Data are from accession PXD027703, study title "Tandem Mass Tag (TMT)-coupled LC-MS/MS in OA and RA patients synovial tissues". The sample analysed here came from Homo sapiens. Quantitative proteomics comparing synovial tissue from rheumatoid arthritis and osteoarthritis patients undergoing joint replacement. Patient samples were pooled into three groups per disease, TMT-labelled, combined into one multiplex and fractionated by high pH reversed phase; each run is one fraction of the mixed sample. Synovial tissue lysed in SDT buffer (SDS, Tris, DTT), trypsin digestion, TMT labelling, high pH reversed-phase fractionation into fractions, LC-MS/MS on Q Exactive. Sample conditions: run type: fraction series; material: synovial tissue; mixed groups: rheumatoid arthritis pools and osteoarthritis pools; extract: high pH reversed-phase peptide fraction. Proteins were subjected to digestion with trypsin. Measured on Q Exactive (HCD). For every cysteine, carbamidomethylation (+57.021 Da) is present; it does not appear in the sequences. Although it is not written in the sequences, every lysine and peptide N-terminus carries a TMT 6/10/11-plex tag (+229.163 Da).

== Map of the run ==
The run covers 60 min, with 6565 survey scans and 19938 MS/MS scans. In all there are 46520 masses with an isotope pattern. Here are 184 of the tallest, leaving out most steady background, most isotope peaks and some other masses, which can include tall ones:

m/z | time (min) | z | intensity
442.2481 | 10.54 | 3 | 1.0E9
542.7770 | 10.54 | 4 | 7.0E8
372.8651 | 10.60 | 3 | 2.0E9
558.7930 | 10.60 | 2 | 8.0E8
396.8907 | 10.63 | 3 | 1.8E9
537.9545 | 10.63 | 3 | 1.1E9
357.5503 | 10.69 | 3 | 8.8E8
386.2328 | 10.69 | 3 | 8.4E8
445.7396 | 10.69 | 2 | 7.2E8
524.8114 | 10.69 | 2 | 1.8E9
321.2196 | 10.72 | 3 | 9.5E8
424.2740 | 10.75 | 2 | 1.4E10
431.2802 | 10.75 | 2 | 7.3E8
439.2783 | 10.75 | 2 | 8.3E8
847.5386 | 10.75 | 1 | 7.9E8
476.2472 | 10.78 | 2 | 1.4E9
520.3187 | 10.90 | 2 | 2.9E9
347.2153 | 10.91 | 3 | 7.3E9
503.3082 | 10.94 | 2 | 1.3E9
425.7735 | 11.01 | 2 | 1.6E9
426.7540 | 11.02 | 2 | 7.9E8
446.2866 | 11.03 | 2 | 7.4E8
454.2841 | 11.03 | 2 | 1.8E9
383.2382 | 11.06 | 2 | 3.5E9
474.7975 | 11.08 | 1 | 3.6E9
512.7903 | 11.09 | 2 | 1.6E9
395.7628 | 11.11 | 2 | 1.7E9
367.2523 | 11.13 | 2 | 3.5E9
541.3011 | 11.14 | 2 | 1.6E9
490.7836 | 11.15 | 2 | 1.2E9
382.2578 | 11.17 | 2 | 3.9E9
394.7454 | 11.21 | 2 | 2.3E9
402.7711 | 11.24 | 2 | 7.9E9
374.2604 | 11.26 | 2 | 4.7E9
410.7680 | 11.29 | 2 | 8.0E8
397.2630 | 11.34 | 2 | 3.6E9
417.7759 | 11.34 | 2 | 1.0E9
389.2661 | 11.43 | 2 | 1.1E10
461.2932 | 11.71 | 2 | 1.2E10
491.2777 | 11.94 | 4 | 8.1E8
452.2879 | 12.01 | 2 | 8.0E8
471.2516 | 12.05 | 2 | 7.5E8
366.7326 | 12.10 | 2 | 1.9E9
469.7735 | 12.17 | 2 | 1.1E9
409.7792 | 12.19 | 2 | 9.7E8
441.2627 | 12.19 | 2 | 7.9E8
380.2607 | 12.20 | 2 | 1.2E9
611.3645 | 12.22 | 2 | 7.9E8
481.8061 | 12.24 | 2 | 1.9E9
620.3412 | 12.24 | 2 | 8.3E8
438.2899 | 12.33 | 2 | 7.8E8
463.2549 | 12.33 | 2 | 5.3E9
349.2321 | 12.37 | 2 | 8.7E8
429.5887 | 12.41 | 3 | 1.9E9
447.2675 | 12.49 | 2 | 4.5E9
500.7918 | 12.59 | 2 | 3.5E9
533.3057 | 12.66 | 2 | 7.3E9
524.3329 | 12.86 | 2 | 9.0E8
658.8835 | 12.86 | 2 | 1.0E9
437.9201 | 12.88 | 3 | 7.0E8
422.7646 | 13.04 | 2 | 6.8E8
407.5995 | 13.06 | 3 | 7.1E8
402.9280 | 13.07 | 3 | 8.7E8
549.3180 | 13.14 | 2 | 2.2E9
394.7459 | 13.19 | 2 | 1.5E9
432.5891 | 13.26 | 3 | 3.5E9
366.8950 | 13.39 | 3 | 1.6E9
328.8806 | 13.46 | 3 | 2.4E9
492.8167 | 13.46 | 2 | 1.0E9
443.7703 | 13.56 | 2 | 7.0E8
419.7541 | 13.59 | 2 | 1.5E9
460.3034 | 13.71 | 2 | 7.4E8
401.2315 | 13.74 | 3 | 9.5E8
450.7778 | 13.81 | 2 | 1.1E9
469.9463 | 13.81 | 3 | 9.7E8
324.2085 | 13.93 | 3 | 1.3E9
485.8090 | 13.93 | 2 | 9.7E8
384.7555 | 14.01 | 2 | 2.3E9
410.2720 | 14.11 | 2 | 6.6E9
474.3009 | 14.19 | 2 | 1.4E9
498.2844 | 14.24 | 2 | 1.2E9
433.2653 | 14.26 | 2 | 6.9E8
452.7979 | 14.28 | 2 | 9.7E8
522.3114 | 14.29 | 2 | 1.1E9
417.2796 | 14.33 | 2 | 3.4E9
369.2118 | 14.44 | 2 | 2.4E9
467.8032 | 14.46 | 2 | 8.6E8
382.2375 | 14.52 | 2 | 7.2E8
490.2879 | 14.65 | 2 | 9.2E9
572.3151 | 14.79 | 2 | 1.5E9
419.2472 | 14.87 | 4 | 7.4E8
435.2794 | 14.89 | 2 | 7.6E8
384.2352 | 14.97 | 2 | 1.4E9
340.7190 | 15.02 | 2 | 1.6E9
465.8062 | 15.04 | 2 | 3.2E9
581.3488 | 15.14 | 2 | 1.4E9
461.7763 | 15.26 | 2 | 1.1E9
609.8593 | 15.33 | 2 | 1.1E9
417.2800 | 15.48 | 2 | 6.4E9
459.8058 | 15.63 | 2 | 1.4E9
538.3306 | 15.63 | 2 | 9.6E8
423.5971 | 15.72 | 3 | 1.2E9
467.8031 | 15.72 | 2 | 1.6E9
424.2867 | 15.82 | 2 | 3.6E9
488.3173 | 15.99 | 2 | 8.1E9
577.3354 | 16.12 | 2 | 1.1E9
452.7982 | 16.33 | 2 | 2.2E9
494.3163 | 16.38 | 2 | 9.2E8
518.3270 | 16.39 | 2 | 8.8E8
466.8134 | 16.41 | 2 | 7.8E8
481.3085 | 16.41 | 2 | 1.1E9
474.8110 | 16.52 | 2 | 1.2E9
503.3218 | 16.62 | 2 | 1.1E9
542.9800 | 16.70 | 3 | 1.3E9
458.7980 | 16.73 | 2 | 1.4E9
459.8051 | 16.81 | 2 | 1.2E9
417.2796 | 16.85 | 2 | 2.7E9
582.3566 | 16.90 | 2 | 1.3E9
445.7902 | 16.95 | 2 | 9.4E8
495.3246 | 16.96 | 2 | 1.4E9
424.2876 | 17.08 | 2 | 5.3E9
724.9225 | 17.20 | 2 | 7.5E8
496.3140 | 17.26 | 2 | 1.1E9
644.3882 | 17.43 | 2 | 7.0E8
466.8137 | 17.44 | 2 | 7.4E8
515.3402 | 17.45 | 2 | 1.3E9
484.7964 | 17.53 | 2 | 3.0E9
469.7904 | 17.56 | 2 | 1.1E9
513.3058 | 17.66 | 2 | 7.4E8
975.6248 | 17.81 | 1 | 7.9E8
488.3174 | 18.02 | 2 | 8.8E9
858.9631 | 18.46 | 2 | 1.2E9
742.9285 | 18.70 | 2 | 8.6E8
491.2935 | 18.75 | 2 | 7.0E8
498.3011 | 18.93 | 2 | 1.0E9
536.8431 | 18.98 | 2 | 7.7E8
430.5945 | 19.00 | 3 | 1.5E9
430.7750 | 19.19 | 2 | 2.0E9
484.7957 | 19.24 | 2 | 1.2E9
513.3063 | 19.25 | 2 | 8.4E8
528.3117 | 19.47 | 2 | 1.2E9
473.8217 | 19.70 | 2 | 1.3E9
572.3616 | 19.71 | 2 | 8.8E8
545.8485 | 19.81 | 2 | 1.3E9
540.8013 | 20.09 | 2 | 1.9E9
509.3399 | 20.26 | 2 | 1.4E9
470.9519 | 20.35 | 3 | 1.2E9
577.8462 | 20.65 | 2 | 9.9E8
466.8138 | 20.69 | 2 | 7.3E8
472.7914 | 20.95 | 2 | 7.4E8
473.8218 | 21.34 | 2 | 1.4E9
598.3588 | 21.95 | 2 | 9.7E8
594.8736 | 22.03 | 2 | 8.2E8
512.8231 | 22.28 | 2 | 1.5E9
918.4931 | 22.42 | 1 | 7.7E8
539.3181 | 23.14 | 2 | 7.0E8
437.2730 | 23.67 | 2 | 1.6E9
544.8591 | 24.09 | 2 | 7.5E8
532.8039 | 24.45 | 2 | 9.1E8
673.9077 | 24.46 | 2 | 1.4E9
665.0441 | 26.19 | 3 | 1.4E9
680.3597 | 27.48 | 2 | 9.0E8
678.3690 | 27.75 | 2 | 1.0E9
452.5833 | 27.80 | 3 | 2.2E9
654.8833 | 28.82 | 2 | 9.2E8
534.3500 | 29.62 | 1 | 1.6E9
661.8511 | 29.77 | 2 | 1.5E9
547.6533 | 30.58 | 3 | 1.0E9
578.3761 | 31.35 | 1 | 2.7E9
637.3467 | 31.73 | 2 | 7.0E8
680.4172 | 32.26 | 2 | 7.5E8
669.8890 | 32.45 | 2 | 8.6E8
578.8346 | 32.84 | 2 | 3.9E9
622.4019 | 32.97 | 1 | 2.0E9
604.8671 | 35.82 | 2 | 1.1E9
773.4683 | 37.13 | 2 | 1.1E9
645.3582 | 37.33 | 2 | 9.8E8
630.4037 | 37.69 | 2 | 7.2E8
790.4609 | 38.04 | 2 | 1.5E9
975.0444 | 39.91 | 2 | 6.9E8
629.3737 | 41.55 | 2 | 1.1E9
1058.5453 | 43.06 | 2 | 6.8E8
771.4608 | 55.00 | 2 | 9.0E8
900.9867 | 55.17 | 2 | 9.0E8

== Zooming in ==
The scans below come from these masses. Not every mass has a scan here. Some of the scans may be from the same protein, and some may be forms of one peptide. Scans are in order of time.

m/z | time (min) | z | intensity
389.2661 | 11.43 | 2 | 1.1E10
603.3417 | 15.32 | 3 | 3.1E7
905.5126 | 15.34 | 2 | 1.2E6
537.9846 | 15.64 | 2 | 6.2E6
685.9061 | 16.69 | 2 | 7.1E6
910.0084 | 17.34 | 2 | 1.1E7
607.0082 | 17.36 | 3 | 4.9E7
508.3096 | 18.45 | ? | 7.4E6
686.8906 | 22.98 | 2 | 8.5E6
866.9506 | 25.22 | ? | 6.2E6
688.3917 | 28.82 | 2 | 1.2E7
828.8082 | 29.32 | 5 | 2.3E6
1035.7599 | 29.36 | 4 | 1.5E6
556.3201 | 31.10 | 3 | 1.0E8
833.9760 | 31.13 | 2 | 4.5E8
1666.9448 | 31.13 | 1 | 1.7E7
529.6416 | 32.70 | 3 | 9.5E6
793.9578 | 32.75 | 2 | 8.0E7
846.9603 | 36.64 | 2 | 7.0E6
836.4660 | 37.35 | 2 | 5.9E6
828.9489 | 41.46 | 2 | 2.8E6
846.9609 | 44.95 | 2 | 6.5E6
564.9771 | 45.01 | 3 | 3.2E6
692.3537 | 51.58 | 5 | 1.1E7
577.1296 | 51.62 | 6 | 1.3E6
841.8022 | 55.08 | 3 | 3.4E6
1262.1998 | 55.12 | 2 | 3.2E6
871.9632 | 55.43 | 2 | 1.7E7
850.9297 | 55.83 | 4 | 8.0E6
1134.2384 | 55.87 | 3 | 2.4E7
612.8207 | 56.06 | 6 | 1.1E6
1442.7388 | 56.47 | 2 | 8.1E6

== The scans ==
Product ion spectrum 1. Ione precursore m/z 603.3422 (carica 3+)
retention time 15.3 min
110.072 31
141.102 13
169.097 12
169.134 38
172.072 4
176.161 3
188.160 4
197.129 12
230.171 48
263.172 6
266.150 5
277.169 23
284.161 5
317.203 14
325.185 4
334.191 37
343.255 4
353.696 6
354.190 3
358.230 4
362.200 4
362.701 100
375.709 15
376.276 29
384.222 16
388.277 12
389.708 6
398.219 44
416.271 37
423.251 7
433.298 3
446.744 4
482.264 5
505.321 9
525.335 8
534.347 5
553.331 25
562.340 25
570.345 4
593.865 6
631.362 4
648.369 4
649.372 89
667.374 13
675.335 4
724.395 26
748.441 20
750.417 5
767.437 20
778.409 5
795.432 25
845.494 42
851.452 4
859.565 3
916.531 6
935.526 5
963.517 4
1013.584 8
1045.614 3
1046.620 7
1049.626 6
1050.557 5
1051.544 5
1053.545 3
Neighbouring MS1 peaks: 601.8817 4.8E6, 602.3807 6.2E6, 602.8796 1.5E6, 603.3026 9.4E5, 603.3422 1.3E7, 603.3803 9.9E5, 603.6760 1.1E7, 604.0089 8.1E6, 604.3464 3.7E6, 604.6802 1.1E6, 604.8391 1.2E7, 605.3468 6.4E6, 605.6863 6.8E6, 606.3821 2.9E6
Top candidate: SVHNGAPAPVSGEK (0.99)
Identified fragments: imm H (110.072), AP-CO internal (141.102), AP internal (169.097), PV-CO internal (169.134), NG internal (172.072), PV internal (197.129), whole tag (230.171), PAP internal (266.150), b3++ (277.169), PVS internal (284.161), b1 (317.203), b4++ (334.191), b5-H2O++ (353.696), b5-NH3++ (354.190), b5++ (362.701), y1 (376.276), a2 (388.277), b6-NH3++ (389.708), b6++ (398.219), b2 (416.271), y6++ (423.251), b7++ (446.744), b8++ (482.264), y2 (505.321), a3 (525.335), b3 (553.331), y3 (562.340), y4-H2O (631.362), y4 (649.372), b4 (667.374), b5 (724.395), y5 (748.441), a6 (767.437), b6-NH3 (778.409), b6 (795.432), y6 (845.494), y7 (916.531), a8 (935.526), b8 (963.517), y8 (1013.584)

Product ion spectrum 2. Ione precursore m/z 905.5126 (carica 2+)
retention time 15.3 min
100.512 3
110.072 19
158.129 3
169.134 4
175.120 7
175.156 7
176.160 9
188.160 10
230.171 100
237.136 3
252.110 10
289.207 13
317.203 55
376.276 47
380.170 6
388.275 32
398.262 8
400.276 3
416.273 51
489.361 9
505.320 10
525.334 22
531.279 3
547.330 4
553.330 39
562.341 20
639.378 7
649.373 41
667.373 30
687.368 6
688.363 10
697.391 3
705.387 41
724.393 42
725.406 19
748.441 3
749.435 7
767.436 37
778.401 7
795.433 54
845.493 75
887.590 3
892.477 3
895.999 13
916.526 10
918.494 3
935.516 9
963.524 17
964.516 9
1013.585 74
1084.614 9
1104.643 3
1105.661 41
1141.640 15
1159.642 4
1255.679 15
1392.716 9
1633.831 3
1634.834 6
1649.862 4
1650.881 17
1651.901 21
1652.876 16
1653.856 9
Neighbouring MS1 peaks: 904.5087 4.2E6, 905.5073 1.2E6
Top candidate: SVHNGAPAPVSGEK isolated at M+2 (0.99)
Identified fragments: imm H (110.072), whole tag (230.171), VH internal (237.136), HN internal (252.110), a1 (289.207), b1 (317.203), y1 (376.276), HNGA internal (380.170), a2 (388.275), b2-H2O (398.262), b2 (416.273), y2 (505.320), a3 (525.334), b3 (553.330), y3 (562.341), a4 (639.378), y4 (649.373), b4 (667.373), y12-NH3++ (688.363), b5 (724.393), y5 (748.441), a6 (767.436), b6-NH3 (778.401), b6 (795.433), y6 (845.493), b7 (892.477), prec-NH3++ (895.999), y7 (916.526), b8 (963.524), y8 (1013.585), y9 (1084.614), y10 (1141.640), b10 (1159.642), y11 (1255.679)

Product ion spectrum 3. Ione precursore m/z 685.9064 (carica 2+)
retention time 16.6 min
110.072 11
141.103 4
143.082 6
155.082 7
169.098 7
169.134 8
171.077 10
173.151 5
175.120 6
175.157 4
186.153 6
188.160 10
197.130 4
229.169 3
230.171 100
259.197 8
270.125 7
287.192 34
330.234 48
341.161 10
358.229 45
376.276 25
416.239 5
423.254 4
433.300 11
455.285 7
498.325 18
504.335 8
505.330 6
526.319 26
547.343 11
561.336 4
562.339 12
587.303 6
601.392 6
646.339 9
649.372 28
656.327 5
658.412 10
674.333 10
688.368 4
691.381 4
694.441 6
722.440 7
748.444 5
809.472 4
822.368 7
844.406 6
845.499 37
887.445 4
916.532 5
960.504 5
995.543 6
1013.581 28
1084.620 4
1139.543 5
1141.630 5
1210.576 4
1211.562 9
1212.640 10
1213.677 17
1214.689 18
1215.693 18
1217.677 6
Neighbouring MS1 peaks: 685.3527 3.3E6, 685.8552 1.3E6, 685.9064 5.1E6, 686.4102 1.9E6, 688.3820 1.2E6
Against scan 1, the neutral mass is about 437.21 Da lighter. The peaks in common include scan 1's y1, y3, y4, y5, y6, y6++, y7 and y8. Shifted by that mass: scan 1's b5 to 287.192 (b1 here), b6 to 358.229 (b2 here), b8 to 526.319 (b4 here).
Top candidate: GAPAPVSGEK (0.99)
Identified fragments: AP-CO internal (141.103), AP internal (169.098), PV-CO internal (169.134), PV internal (197.130), whole tag (230.171), a1 (259.197), b1 (287.192), a2 (330.234), b2 (358.229), y1 (376.276), y6++ (423.254), b3 (455.285), a4 (498.325), b4 (526.319), y3 (562.339), y4 (649.372), a6 (694.441), b6 (722.440), y5 (748.444), b7 (809.472), y6 (845.499), y7 (916.532), b9 (995.543), y8 (1013.581), y9 (1084.620)

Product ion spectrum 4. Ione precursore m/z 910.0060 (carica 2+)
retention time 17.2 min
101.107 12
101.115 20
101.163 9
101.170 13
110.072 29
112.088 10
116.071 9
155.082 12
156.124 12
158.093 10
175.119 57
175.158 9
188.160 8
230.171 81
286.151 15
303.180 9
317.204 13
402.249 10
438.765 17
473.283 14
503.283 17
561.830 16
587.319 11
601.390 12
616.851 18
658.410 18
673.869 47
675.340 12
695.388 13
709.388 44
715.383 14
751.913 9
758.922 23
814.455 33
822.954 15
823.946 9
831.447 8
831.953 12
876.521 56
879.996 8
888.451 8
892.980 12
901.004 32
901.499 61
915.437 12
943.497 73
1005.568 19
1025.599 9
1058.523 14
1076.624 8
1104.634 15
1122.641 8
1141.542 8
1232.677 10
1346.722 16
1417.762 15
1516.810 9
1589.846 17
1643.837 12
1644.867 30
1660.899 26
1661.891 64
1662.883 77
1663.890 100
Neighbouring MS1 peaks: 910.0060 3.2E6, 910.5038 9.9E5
Top candidate: SSKDEVQNAVQR (0.99)
Identified fragments: imm R-NH3 (112.088), y1-NH3 (158.093), y1 (175.119), whole tag (230.171), y2-NH3 (286.151), y2 (303.180), b1 (317.204), y3 (402.249), y4 (473.283), y5 (587.319), b7++ (616.851), b8++ (673.869), b9++ (709.388), y6 (715.383), y11++ (751.913), b10++ (758.922), y7 (814.455), b11++ (822.954), b4 (876.521), prec-H2O++ (901.004), prec-NH3++ (901.499), y8 (943.497), b5 (1005.568), y9 (1058.523), b6 (1104.634), b7 (1232.677), b8 (1346.722), b9 (1417.762), b10 (1516.810), b11 (1644.867)

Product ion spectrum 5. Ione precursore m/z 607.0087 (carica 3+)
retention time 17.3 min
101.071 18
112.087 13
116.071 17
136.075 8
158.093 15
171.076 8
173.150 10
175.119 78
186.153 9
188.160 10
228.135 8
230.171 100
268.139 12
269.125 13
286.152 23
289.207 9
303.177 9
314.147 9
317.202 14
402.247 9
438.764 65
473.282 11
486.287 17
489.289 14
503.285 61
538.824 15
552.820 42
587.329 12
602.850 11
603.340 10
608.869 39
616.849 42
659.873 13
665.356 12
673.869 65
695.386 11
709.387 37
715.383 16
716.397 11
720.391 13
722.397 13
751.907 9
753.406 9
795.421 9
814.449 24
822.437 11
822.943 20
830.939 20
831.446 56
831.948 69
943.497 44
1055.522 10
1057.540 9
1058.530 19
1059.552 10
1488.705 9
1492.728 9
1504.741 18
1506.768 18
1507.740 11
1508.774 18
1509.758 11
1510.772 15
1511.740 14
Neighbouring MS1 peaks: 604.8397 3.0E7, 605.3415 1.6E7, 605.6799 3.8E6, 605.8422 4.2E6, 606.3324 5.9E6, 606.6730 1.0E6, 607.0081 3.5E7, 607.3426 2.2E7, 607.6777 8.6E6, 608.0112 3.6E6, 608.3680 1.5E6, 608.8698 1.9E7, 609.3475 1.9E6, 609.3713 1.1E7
Same neutral mass as scan 4, in a different charge state and at about the same time. Recurring here: scan 4's y3, y4, y5, y6, y7, y8, y9 and y11++.
Top candidate: SSKDEVQNAVQR (0.99)
Identified fragments: imm Q (101.071), imm R-NH3 (112.087), y1-NH3 (158.093), y1 (175.119), VQ internal (228.135), whole tag (230.171), y2-NH3 (286.152), a1 (289.207), y2 (303.177), QNA internal (314.147), b1 (317.202), y3 (402.247), b4++ (438.764), y4 (473.282), b5++ (503.285), b6++ (552.820), y5 (587.329), b7++ (616.849), b8-NH3++ (665.356), b8++ (673.869), b9++ (709.387), y6 (715.383), y11++ (751.907), y7 (814.449), b11++ (822.943), y8 (943.497), y9 (1058.530)

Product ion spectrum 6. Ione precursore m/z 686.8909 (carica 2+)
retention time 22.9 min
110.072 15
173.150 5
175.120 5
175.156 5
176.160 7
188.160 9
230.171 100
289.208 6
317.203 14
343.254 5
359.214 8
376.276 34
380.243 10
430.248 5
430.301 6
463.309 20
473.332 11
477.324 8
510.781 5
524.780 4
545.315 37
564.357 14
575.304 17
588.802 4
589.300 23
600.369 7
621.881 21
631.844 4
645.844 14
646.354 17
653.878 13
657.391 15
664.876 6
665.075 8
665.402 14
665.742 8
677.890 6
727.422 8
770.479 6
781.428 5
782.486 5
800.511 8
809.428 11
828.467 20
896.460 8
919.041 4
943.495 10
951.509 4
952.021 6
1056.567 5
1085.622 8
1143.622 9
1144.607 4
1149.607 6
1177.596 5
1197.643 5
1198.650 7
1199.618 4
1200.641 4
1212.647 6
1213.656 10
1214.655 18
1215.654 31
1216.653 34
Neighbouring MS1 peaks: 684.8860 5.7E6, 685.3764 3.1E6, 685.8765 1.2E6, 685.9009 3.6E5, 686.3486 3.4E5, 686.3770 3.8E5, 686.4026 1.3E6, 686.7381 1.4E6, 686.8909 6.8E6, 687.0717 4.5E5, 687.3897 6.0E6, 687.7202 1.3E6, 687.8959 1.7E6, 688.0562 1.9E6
Top candidate: SLDTYSTK (0.99)
Identified fragments: whole tag (230.171), a1 (289.208), b1 (317.203), y1 (376.276), y2 (477.324), b3 (545.315), y3 (564.357), prec-H2O++ (677.890), y4 (727.422), a5 (781.428), b5 (809.428), y5 (828.467), b6 (896.460), y6 (943.495)

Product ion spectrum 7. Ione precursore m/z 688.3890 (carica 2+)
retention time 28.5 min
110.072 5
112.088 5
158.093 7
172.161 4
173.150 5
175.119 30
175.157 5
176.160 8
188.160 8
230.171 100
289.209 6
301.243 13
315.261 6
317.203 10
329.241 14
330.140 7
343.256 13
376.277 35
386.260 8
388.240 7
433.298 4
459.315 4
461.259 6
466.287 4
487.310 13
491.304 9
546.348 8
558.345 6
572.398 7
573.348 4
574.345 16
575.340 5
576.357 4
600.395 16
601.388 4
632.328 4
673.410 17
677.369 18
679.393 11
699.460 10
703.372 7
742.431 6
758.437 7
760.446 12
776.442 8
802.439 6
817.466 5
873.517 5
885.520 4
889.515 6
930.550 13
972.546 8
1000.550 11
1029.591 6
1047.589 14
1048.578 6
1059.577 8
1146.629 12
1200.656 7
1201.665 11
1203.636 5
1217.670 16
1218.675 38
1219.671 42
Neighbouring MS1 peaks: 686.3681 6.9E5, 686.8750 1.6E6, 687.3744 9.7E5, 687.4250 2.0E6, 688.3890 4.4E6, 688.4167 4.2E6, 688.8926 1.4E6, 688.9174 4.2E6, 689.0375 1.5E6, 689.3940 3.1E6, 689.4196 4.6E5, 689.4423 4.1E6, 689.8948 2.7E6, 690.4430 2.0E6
Top candidate: SSGIVSLGVGDR (0.99)
Identified fragments: imm R-NH3 (112.088), y1-NH3 (158.093), y1 (175.119), whole tag (230.171), a1 (289.209), b1 (317.203), y3-NH3 (330.140), b3 (461.259), a4 (546.348), b4 (574.345), b5 (673.410), prec-H2O++ (679.393), y7 (703.372), b6-H2O (742.431), b6 (760.446), y8 (802.439), b7 (873.517), b8 (930.550), y10 (972.546), y11 (1059.577), b11 (1201.665)

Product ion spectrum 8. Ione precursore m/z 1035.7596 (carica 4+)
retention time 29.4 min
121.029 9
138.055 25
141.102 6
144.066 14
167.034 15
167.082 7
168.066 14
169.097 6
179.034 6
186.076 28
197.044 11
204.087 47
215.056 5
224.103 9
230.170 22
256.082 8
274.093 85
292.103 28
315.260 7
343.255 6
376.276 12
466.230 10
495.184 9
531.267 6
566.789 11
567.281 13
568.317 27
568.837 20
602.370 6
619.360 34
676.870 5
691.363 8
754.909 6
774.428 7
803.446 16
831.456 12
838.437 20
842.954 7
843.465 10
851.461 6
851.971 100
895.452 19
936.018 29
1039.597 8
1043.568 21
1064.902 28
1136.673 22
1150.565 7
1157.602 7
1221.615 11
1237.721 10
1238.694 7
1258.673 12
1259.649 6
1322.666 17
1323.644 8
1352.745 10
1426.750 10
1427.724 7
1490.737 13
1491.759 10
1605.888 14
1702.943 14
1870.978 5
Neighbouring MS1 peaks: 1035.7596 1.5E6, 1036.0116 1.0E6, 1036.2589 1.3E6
Top candidate: IM[+15.9949]NSFGPSAATPAPPGVDTPPPSRPEK with O-linked sugar of composition HexNAc1Hex1NeuAc2 (+947.323 Da) (unlocalised) (0.90)
Identified fragments: HexNAc fragment oxonium (138.055), PA-CO internal (141.102), HexNAc fragment oxonium (144.066), HexNAc-2H2O oxonium (168.066), PA internal (169.097), HexNAc-H2O oxonium (186.076), HexNAc oxonium (204.087), whole tag (230.170), NeuAc-H2O oxonium (274.093), NeuAc oxonium (292.103), a1 (315.260), b1 (343.255), y1 (376.276), PPGVD internal (466.230), PPGVDT internal (567.281), y14+++ (568.317), y8++ (568.837), y3 (602.370), y9++ (619.360), y10++ (676.870), b4 (691.363), y12++ (754.909), y13++ (803.446), b6-CH4SO (831.456), b5 (838.437), y14-H2O++ (842.954), y14-NH3++ (843.465), y14++ (851.971), b6 (895.452), y16++ (936.018), y7 (1039.597), Y0+++ (1064.902), y8 (1136.673), b9 (1150.565), b10 (1221.615), y9 (1237.721), b11-CH4SO (1258.673), b11 (1322.666), y10 (1352.745), b13-CH4SO (1426.750), b13 (1490.737), y13 (1605.888), y14 (1702.943)

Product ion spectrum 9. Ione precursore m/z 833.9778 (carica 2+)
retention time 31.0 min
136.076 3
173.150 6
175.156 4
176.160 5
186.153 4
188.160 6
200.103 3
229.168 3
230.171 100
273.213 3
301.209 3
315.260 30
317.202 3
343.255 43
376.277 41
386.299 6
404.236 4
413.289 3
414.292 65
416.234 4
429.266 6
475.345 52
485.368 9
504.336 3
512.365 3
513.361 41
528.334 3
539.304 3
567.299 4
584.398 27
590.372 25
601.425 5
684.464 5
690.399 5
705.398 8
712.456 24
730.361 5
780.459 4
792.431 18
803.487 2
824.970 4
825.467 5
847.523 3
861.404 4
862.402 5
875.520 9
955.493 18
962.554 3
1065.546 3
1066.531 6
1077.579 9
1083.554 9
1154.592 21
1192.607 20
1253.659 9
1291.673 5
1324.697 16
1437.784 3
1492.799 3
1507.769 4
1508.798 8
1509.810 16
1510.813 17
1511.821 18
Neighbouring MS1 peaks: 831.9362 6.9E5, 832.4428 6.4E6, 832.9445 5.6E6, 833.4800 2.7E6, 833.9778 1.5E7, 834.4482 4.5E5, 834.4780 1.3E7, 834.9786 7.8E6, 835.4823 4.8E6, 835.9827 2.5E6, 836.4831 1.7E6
Top candidate: IAVAQYSDDVK (0.99)
Identified fragments: imm Y (136.076), AQ internal (200.103), whole tag (230.171), a1 (315.260), b1 (343.255), y1 (376.277), a2 (386.299), b2 (414.292), y2 (475.345), a3 (485.368), b3 (513.361), b4 (584.398), y3 (590.372), a5 (684.464), y4 (705.398), b5 (712.456), y5 (792.431), prec-H2O++ (824.970), prec-NH3++ (825.467), a6 (847.523), b6 (875.520), y6 (955.493), b7 (962.554), y7-H2O (1065.546), y7-NH3 (1066.531), b8 (1077.579), y7 (1083.554), y8 (1154.592), b9 (1192.607), y9 (1253.659), b10 (1291.673), y10 (1324.697)
Probable co-eluting peptide: SSYYMIGEQK (2+, m/z 832.44): b2 (404.236), y2 (504.336), b3 (567.299), y4 (690.399), b4 (730.361), y5 (803.487), b5 (861.404)

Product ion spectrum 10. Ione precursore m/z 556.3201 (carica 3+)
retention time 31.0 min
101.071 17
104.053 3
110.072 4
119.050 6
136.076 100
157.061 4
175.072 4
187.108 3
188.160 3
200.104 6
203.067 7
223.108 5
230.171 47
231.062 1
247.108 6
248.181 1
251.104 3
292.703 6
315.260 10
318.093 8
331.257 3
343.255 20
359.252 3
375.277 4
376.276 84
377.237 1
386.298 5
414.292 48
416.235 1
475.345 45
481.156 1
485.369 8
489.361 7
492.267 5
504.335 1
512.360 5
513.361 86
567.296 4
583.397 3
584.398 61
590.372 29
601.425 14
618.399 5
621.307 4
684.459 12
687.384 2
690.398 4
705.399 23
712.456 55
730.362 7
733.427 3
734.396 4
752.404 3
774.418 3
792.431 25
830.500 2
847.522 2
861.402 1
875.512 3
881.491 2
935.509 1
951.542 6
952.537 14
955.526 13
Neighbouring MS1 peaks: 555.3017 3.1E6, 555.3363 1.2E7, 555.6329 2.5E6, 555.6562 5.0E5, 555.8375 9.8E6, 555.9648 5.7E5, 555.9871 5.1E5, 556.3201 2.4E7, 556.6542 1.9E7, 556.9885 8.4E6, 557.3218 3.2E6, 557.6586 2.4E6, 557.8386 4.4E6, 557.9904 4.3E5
Same neutral mass as scan 9, in a different charge state and at about the same time. Shared peaks include that scan's b4, b5, b6, y1, y2, y3, y4 and y5.
Top candidate: IAVAQYSDDVK (0.99)
Identified fragments: imm Q (101.071), imm Y (136.076), SD-CO internal (175.072), AQ internal (200.104), SD internal (203.067), YS-CO internal (223.108), whole tag (230.171), DD internal (231.062), YS internal (251.104), a1 (315.260), SDD internal (318.093), b1 (343.255), y1-NH3 (359.252), y1 (376.276), a2 (386.298), b2 (414.292), y2 (475.345), YSDD internal (481.156), a3 (485.369), b3 (513.361), b4 (584.398), y3 (590.372), a5 (684.459), y4-H2O (687.384), y4 (705.399), b5 (712.456), y5-H2O (774.418), y5 (792.431), a6 (847.522), b6 (875.512)

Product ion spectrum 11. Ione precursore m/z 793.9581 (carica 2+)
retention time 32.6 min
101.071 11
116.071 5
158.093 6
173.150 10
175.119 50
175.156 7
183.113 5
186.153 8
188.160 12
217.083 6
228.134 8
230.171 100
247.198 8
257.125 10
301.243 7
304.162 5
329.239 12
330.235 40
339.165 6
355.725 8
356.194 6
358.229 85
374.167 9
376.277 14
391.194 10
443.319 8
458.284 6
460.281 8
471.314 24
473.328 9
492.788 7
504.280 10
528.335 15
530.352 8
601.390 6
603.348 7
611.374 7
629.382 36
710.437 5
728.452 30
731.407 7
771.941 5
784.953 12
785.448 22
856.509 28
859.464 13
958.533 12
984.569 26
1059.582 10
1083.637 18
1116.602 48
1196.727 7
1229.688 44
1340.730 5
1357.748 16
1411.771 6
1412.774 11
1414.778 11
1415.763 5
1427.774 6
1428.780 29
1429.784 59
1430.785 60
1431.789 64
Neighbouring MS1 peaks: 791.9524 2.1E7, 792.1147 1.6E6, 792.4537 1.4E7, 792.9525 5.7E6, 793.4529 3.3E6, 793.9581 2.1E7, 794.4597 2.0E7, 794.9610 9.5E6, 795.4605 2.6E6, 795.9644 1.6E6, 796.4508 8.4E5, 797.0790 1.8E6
Top candidate: QLGTVQQVISER (0.99)
Identified fragments: imm Q (101.071), y1-NH3 (158.093), y1 (175.119), SE internal (217.083), VQ internal (228.134), whole tag (230.171), QQ internal (257.125), y2 (304.162), a1 (330.235), VQQ internal (356.194), b1 (358.229), y3-NH3 (374.167), y3 (391.194), a2 (443.319), b2 (471.314), y4 (504.280), b3 (528.335), a4 (601.390), y5 (603.348), b4-H2O (611.374), b4 (629.382), b5-H2O (710.437), b5 (728.452), y6 (731.407), prec-H2O++ (784.953), prec-NH3++ (785.448), b6 (856.509), y7 (859.464), y8 (958.533), b7 (984.569), y9 (1059.582), b8 (1083.637), y10 (1116.602), b9 (1196.727), y11 (1229.688)

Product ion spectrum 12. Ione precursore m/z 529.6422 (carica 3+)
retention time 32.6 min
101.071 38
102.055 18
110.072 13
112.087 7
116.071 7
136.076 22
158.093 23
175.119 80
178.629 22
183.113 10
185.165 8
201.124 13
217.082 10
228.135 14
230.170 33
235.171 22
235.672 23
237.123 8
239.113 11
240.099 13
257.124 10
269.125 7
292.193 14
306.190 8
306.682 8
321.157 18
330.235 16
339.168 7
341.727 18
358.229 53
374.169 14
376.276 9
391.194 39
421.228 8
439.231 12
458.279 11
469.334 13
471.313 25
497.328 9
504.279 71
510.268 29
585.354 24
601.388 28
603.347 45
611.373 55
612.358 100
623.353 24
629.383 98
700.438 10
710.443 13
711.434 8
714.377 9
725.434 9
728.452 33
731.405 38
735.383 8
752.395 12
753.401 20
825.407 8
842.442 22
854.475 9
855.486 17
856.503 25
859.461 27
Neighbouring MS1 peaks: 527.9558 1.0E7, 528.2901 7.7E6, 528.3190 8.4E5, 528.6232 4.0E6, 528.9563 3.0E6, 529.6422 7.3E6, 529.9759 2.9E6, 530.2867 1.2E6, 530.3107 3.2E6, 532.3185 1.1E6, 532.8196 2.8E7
Same neutral mass as scan 11, in a different charge state and at about the same time. The peaks in common include that scan's b5, b6, y1, y3, y4, y5, y6 and y7.
Top candidate: QLGTVQQVISER (0.99)
Identified fragments: imm Q (101.071), imm E (102.055), imm R-NH3 (112.087), y1-NH3 (158.093), y1 (175.119), TV-H2O internal (183.113), TV internal (201.124), SE internal (217.082), VQ internal (228.135), whole tag (230.170), QQ internal (257.124), a1 (330.235), b1 (358.229), y3-NH3 (374.169), y3 (391.194), y7-H2O++ (421.228), b2 (471.313), y4 (504.279), a4 (601.388), y5 (603.347), b4-H2O (611.373), b4-NH3 (612.358), b4 (629.383), b5-H2O (710.443), y6-NH3 (714.377), b5 (728.452), y6 (731.405), y7-NH3 (842.442), b6 (856.503), y7 (859.461)

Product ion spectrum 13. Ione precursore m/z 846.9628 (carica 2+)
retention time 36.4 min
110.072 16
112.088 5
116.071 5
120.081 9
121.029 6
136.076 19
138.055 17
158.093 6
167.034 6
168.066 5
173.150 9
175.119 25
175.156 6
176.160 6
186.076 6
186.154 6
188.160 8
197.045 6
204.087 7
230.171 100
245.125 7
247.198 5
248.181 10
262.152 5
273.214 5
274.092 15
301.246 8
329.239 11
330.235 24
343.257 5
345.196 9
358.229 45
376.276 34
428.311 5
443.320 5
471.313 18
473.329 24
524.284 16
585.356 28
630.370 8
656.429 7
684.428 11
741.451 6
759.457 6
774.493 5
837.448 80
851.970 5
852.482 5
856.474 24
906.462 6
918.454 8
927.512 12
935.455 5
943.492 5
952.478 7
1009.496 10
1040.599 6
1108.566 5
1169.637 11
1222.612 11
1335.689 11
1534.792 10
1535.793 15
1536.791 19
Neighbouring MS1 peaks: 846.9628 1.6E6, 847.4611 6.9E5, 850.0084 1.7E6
Top candidate: QINVGN[+0.9840]ALEYVSR (0.99)
Identified fragments: imm R-NH3 (112.088), imm Y (136.076), y1-NH3 (158.093), y1 (175.119), whole tag (230.171), y2-NH3 (245.125), y2 (262.152), a1 (330.235), b1 (358.229), a2 (443.320), b2 (471.313), y4 (524.284), b3 (585.356), a4 (656.429), b4 (684.428), b5 (741.451), y7 (837.448), b6 (856.474), b7 (927.512), y8-NH3 (935.455), y8 (952.478), y9 (1009.496), b8 (1040.599), y10 (1108.566), b9 (1169.637), y11 (1222.612), y12 (1335.689)

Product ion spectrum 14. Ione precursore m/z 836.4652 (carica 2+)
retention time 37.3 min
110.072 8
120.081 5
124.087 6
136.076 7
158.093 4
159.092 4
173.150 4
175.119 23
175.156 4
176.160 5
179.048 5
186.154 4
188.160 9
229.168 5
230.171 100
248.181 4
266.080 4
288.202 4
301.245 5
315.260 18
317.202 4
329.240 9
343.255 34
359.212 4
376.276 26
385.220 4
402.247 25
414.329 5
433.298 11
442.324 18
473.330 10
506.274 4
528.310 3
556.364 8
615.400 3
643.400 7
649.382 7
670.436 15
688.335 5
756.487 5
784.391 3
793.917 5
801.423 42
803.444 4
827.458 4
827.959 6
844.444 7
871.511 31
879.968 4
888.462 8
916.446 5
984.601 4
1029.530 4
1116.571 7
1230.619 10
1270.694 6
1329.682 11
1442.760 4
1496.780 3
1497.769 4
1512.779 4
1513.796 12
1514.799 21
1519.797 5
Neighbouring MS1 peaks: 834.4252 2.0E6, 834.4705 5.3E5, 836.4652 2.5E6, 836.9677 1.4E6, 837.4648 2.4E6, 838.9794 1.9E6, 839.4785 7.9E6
Top candidate: LVNSLDIGNDNIR (0.99)
Identified fragments: y1-NH3 (158.093), y1 (175.119), whole tag (230.171), y2 (288.202), a1 (315.260), b1 (343.255), y3-NH3 (385.220), y3 (402.247), a2 (414.329), b2 (442.324), y9-H2O++ (506.274), b3 (556.364), b4 (643.400), y6 (688.335), b5 (756.487), y7-NH3 (784.391), y7 (801.423), prec-H2O++ (827.458), prec-NH3++ (827.959), b6 (871.511), y8 (916.446), b7 (984.601), y9 (1029.530), y10 (1116.571), y11 (1230.619), b10 (1270.694), y12 (1329.682)

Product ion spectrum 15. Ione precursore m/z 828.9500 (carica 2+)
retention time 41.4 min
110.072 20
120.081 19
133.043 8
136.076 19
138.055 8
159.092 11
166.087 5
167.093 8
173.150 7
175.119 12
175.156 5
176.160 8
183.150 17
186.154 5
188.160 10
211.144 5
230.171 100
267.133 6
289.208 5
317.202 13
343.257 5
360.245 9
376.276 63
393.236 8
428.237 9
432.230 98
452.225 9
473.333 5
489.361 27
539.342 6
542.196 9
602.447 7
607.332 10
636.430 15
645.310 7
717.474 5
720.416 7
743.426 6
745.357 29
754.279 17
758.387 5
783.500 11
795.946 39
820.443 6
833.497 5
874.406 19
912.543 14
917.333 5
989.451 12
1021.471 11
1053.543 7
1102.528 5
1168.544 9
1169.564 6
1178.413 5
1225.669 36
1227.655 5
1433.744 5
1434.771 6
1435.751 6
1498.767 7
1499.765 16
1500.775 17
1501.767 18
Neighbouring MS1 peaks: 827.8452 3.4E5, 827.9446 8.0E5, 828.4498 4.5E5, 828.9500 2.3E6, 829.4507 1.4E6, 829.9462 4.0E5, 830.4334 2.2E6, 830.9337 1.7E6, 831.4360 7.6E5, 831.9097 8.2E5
Top candidate: SDPTDEFFLK (0.99)
Identified fragments: imm F (120.081), whole tag (230.171), a1 (289.208), b1 (317.202), y1 (376.276), b2 (432.230), y2 (489.361), y3 (636.430), b5 (745.357), y4 (783.500), prec-NH3++ (820.443), b6 (874.406), y5 (912.543), b7 (1021.471), b8 (1168.544), y8 (1225.669)

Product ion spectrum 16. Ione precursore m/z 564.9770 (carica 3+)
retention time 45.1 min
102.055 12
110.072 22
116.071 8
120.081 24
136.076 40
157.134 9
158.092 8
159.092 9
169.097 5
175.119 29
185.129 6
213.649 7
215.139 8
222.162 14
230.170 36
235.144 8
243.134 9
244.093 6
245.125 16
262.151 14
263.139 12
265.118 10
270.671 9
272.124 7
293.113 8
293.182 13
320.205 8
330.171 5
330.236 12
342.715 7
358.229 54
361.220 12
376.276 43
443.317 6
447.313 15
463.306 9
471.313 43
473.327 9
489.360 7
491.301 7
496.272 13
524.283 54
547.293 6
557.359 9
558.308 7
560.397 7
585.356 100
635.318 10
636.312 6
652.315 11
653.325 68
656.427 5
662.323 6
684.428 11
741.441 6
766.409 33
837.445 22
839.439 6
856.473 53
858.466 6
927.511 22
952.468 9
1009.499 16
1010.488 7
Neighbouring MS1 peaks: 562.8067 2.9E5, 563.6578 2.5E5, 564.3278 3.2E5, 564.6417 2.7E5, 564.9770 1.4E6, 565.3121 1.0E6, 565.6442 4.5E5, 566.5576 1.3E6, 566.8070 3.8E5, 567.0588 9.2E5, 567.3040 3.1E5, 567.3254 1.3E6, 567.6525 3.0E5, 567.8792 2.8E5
Same neutral mass as scan 13, in a different charge state, but 9 min later. The peaks in common include scan 13's b6, b7, y1, y2, y4, y7, y8 and y9.
Top candidate: QINVGN[+0.9840]ALEYVSR (0.99)
Identified fragments: imm E (102.055), imm Y (136.076), AL-CO internal (157.134), y1-NH3 (158.092), y1 (175.119), AL internal (185.129), LE-CO internal (215.139), whole tag (230.170), YV-CO internal (235.144), LE internal (243.134), GN[+0.9840]A internal (244.093), y2-NH3 (245.125), y2 (262.151), YV internal (263.139), EY-CO internal (265.118), VGN[+0.9840] internal (272.124), EY internal (293.113), a1 (330.236), b1 (358.229), y3 (361.220), a2 (443.317), b2 (471.313), y4 (524.283), a3 (557.359), b3 (585.356), y5-H2O (635.318), y5 (653.325), a4 (656.427), b4 (684.428), b5 (741.441), y6 (766.409), y7 (837.445), b6-NH3 (839.439), b6 (856.473), b7 (927.511), y8 (952.468), y9 (1009.499)

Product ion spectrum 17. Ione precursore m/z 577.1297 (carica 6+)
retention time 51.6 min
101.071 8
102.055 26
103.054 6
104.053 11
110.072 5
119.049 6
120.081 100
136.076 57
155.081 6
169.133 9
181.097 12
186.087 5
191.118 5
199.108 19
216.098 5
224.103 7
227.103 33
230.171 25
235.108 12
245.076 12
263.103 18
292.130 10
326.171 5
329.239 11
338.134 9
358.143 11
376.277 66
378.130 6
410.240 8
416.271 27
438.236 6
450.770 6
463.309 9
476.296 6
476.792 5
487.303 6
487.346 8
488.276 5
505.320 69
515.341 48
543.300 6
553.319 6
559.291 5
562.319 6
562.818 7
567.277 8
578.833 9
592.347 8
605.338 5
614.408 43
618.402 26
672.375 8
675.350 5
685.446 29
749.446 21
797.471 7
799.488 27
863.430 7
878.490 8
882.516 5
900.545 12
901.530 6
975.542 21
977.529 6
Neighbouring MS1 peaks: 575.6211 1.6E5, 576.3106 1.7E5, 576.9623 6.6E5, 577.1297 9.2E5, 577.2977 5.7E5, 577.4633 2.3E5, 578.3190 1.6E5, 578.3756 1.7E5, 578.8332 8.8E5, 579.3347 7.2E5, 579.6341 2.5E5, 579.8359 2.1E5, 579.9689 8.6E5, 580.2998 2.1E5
Top candidate: VSVVANTPSGPVEAFDFDEYQPEMLEK isolated at M+1 (0.98)
Identified fragments: imm Q (101.071), imm E (102.055), imm M (104.053), imm F (120.081), imm Y (136.076), GP internal (155.081), TP-H2O internal (181.097), AN internal (186.087), TP internal (199.108), NT internal (216.098), PE internal (227.103), whole tag (230.171), FD-CO internal (235.108), DE internal (245.076), FD internal (263.103), YQ internal (292.130), PVE internal (326.171), b1 (329.239), PEM internal (358.143), y1 (376.277), DFD internal (378.130), b2 (416.271), PSGPV internal (438.236), y2-H2O (487.303), a3 (487.346), y6++ (488.276), y2 (505.320), b3 (515.341), y7-H2O++ (543.300), PSGPVE internal (567.277), b4 (614.408), y3 (618.402), b5 (685.446), y4 (749.446), b6 (799.488), y5 (878.490), b7 (900.545), y6 (975.542)

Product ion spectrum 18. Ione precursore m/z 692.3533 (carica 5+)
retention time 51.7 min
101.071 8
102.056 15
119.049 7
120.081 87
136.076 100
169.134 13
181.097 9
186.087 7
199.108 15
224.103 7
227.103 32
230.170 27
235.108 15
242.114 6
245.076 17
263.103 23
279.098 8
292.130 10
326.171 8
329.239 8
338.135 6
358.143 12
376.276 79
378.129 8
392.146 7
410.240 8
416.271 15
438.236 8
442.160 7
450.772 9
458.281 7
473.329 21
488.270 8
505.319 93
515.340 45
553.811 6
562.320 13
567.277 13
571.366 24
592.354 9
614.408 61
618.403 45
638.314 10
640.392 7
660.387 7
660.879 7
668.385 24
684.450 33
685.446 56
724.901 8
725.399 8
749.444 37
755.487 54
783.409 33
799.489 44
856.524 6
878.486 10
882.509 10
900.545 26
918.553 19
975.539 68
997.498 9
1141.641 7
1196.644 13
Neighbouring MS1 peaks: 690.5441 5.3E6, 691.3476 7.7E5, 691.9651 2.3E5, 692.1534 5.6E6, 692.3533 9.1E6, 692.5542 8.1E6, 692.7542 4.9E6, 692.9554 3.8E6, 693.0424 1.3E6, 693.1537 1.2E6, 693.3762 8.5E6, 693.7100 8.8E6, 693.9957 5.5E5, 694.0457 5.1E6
Top candidate: VSVVANTPSGPVEAFDFDEYQPEMLEK isolated at M+1 (0.98)
Identified fragments: imm Q (101.071), imm E (102.056), imm F (120.081), imm Y (136.076), TP-H2O internal (181.097), AN internal (186.087), TP internal (199.108), PSG-H2O internal (224.103), PE internal (227.103), whole tag (230.170), FD-CO internal (235.108), PSG internal (242.114), DE internal (245.076), FD internal (263.103), YQ internal (292.130), PVE internal (326.171), b1 (329.239), PEM internal (358.143), y1 (376.276), DFD internal (378.129), FDE internal (392.146), b2 (416.271), PSGPV internal (438.236), y6++ (488.270), y2 (505.319), b3 (515.340), PSGPVE internal (567.277), b4 (614.408), y3 (618.403), b5 (685.446), y4 (749.444), b6 (799.489), y5 (878.486), y6 (975.539), b10 (1141.641)

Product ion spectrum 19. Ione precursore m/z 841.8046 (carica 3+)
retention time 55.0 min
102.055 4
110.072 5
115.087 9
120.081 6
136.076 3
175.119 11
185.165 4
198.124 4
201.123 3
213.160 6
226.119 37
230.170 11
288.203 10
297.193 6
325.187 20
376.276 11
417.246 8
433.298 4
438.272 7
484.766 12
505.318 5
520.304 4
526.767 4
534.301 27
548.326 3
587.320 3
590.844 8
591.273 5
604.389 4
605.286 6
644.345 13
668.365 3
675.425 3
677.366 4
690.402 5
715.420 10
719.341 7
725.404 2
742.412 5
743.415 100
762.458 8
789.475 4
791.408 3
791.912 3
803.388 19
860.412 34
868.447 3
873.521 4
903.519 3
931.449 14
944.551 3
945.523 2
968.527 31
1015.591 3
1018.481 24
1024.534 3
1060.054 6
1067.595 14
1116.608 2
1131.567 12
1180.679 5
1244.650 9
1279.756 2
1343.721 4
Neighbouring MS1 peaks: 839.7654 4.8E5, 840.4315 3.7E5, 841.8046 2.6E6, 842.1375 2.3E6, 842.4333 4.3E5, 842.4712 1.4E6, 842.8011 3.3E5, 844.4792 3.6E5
Top candidate: VEEGVPQVLVLISAGPSSDEIR (0.99)
Identified fragments: imm E (102.055), y1 (175.119), VL-CO internal (185.165), PQ-CO internal (198.124), IS internal (201.123), VL internal (213.160), PQ internal (226.119), whole tag (230.170), y2 (288.203), VPQ internal (325.187), y3 (417.246), PQVL internal (438.272), b3 (587.320), b4 (644.345), a5 (715.420), b5-H2O (725.404), b5 (743.415), y7 (803.388), y8 (860.412), y9 (931.449), b7 (968.527), y10 (1018.481), b8 (1067.595), y11 (1131.567), b9 (1180.679), y12 (1244.650), b10 (1279.756), y13 (1343.721)

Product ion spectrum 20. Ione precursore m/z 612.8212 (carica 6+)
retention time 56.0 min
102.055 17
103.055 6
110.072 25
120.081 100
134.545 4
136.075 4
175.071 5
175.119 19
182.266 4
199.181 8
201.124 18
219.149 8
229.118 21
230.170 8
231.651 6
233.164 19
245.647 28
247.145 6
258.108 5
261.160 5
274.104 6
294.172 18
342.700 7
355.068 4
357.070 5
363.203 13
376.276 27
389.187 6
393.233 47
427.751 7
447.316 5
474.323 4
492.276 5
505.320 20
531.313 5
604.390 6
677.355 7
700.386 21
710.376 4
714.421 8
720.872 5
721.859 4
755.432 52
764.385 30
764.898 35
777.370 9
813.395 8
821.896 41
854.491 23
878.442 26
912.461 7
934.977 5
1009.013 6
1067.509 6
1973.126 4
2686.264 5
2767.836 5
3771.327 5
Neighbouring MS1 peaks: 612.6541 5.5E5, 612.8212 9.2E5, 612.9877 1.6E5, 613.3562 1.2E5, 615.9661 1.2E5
Top candidate: YPPPAVESDAADIVFLIDSSEGVRPDGFAHIR isolated at M+2 (0.90)
Identified fragments: imm E (102.055), imm H (110.072), imm F (120.081), imm Y (136.075), SS internal (175.071), y1 (175.119), VE-CO internal (201.124), VF-CO internal (219.149), VE internal (229.118), whole tag (230.170), FL-CO internal (233.164), VF internal (247.145), DAA internal (258.108), FL internal (261.160), SDA internal (274.104), PPPA internal (363.203), b1 (393.233), y12++ (677.355), y6 (700.386), y13++ (720.872), b5 (755.432), y14++ (764.385), y15-NH3++ (813.395), y15++ (821.896), b6 (854.491), y16++ (878.442), y8 (912.461), y17++ (934.977)

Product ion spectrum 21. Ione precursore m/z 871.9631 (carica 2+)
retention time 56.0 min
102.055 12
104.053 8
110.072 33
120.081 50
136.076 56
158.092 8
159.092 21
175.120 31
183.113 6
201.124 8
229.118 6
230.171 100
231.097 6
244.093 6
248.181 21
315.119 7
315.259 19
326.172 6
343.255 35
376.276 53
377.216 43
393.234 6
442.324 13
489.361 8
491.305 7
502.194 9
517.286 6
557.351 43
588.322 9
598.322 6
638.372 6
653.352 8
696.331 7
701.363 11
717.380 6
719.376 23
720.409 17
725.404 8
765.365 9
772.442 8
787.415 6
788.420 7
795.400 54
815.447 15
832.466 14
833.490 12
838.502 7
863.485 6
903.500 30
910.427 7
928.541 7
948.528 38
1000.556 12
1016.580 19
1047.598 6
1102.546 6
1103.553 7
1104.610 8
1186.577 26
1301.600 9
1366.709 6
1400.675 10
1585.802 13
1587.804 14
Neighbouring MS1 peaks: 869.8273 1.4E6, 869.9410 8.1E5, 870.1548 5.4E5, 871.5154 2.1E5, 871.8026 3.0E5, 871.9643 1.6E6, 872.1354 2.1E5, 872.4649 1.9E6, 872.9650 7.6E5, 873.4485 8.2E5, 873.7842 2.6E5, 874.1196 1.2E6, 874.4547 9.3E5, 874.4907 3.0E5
Top candidate: LVDYLDVGFDTTR (0.99)
Identified fragments: imm F (120.081), imm Y (136.076), y1-NH3 (158.092), y1 (175.120), LD-CO internal (201.124), LD internal (229.118), whole tag (230.171), a1 (315.259), b1 (343.255), y3 (377.216), b2 (442.324), b3 (557.351), y6 (696.331), b4 (720.409), y7 (795.400), b5 (833.490), y8 (910.427), b6 (948.528), b7 (1047.598), b8 (1104.610), y10 (1186.577), y11 (1301.600), b10 (1366.709), y12 (1400.675)

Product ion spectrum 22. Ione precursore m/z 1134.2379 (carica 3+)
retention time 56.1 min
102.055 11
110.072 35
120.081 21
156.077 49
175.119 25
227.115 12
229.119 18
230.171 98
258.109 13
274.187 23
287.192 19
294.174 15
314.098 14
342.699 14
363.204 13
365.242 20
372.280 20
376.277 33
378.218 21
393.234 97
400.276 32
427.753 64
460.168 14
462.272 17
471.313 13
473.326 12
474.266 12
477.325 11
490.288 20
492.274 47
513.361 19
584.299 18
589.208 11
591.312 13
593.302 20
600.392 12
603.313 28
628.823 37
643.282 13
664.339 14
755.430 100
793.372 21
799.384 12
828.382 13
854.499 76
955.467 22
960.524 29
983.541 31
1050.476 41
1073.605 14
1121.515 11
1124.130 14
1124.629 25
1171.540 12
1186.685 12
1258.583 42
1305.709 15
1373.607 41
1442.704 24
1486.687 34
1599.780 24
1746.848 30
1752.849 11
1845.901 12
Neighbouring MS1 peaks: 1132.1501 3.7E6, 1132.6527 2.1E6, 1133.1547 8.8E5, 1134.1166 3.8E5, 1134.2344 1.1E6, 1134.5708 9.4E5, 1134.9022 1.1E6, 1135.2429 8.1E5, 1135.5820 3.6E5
Top candidate: YPPPAVESDAADIVFLIDSSEGVRPDGFAH (0.99)
Identified fragments: imm E (102.055), imm H (110.072), imm F (120.081), y1 (156.077), y2 (227.115), VE internal (229.119), whole tag (230.171), DAA internal (258.109), PPPA internal (363.204), a1 (365.242), b1 (393.234), PPPAV internal (462.272), b2 (490.288), PPPAVE internal (591.312), y6 (643.282), b5 (755.430), y7 (799.384), b6 (854.499), y9 (955.467), b7 (983.541), y11 (1171.540), y12 (1258.583), y13 (1373.607), b12 (1442.704), y14 (1486.687), y15 (1599.780), y16 (1746.848), y17 (1845.901)

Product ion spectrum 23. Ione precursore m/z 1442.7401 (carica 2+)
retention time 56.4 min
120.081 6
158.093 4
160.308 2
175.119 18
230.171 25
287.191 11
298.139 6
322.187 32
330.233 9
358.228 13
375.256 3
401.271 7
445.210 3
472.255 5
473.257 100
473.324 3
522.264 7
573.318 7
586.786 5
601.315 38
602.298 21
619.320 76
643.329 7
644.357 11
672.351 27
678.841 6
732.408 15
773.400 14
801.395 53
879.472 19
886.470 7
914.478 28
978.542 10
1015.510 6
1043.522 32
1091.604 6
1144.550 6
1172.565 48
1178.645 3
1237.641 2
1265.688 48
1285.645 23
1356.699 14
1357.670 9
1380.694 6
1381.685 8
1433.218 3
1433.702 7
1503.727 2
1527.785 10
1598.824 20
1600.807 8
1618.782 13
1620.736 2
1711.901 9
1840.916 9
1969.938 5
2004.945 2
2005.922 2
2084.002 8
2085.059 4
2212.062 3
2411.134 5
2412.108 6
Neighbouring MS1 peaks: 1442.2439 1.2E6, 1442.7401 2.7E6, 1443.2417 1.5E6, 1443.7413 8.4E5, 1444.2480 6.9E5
Top candidate: GADQAELEEIAFDSSLVFIPAEFR isolated at M+1 (0.99)
Identified fragments: imm F (120.081), y1-NH3 (158.093), y1 (175.119), whole tag (230.171), b1 (287.191), PAE internal (298.139), y2 (322.187), a2 (330.233), b2 (358.228), PAEF internal (445.210), b3 (473.257), y4 (522.264), a4 (573.318), b4 (601.315), y5-NH3 (602.298), y5 (619.320), a5 (644.357), b5 (672.351), y6 (732.408), a6 (773.400), b6 (801.395), y7 (879.472), b7 (914.478), y8 (978.542), b8 (1043.522), b9 (1172.565), y10 (1178.645), y11 (1265.688), b10 (1285.645), b11 (1356.699), prec-H2O++ (1433.218), y13 (1527.785), y14 (1598.824), b13 (1618.782), y15 (1711.901)

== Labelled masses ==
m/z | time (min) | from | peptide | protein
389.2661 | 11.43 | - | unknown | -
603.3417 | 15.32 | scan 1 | SVHNGAPAPVSGEK | COL6A3
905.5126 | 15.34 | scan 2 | SVHNGAPAPVSGEK isolated at M+2 | COL6A3
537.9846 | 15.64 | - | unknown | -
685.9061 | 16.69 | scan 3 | GAPAPVSGEK | COL6A3
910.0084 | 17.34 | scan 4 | SSKDEVQNAVQR | COL6A3
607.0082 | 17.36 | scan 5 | SSKDEVQNAVQR | COL6A3
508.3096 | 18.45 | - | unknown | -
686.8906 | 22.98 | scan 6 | SLDTYSTK | COL6A3
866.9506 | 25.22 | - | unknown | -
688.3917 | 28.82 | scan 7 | SSGIVSLGVGDR | COL6A3
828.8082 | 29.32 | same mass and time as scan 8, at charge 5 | IM[+15.9949]NSFGPSAATPAPPGVDTPPPSRPEK and O-linked sugar of composition HexNAc1Hex1NeuAc2 (+947.323 Da), position not fixed by the fragments | COL6A3
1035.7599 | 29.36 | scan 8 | IM[+15.9949]NSFGPSAATPAPPGVDTPPPSRPEK and O-linked sugar of composition HexNAc1Hex1NeuAc2 (+947.323 Da), position not fixed by the fragments | COL6A3
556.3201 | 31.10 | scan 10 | IAVAQYSDDVK | COL6A3
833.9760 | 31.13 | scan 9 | IAVAQYSDDVK | COL6A3
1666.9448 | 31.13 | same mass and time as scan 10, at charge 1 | IAVAQYSDDVK | COL6A3
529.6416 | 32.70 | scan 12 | QLGTVQQVISER | COL6A3
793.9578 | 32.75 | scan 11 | QLGTVQQVISER | COL6A3
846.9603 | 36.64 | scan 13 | QINVGN[+0.9840]ALEYVSR | COL6A3
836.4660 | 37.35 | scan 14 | LVNSLDIGNDNIR | COL6A3
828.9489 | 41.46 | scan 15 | SDPTDEFFLK | COL6A3
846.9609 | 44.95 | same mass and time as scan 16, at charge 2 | QINVGN[+0.9840]ALEYVSR | COL6A3
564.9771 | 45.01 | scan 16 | QINVGN[+0.9840]ALEYVSR | COL6A3
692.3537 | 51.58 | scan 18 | VSVVANTPSGPVEAFDFDEYQPEMLEK isolated at M+1 | COL6A3
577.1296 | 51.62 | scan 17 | VSVVANTPSGPVEAFDFDEYQPEMLEK isolated at M+1 | COL6A3
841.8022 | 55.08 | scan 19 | VEEGVPQVLVLISAGPSSDEIR | COL6A3
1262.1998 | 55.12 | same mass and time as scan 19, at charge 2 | VEEGVPQVLVLISAGPSSDEIR | COL6A3
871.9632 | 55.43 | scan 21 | LVDYLDVGFDTTR | COL6A3
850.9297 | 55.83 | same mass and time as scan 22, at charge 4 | YPPPAVESDAADIVFLIDSSEGVRPDGFAH | COL6A3
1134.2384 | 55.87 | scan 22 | YPPPAVESDAADIVFLIDSSEGVRPDGFAH | COL6A3
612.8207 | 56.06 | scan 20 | YPPPAVESDAADIVFLIDSSEGVRPDGFAHIR isolated at M+2 | COL6A3
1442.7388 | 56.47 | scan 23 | GADQAELEEIAFDSSLVFIPAEFR isolated at M+1 | COL6A3

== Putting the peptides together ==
- Scans 1, 2, 3, 4, 5, 6, 7, 8, 9, 10, 11, 12, 13, 14, 15, 16, 17, 18, 19, 20, 21, 22 and 23: 17 peptides of Collagen alpha-3(VI) chain (COL6A3, P12111). These scans cover residues 295-302, 342-363, 586-609, 665-677, 875-885, 1015-1028, 1193-1204, 1258-1270, 1290-1301, 1309-1321, 1425-1456, 1565-1576, 1609-1635, 1685-1694 and 1887-1913 of its 3177 residues.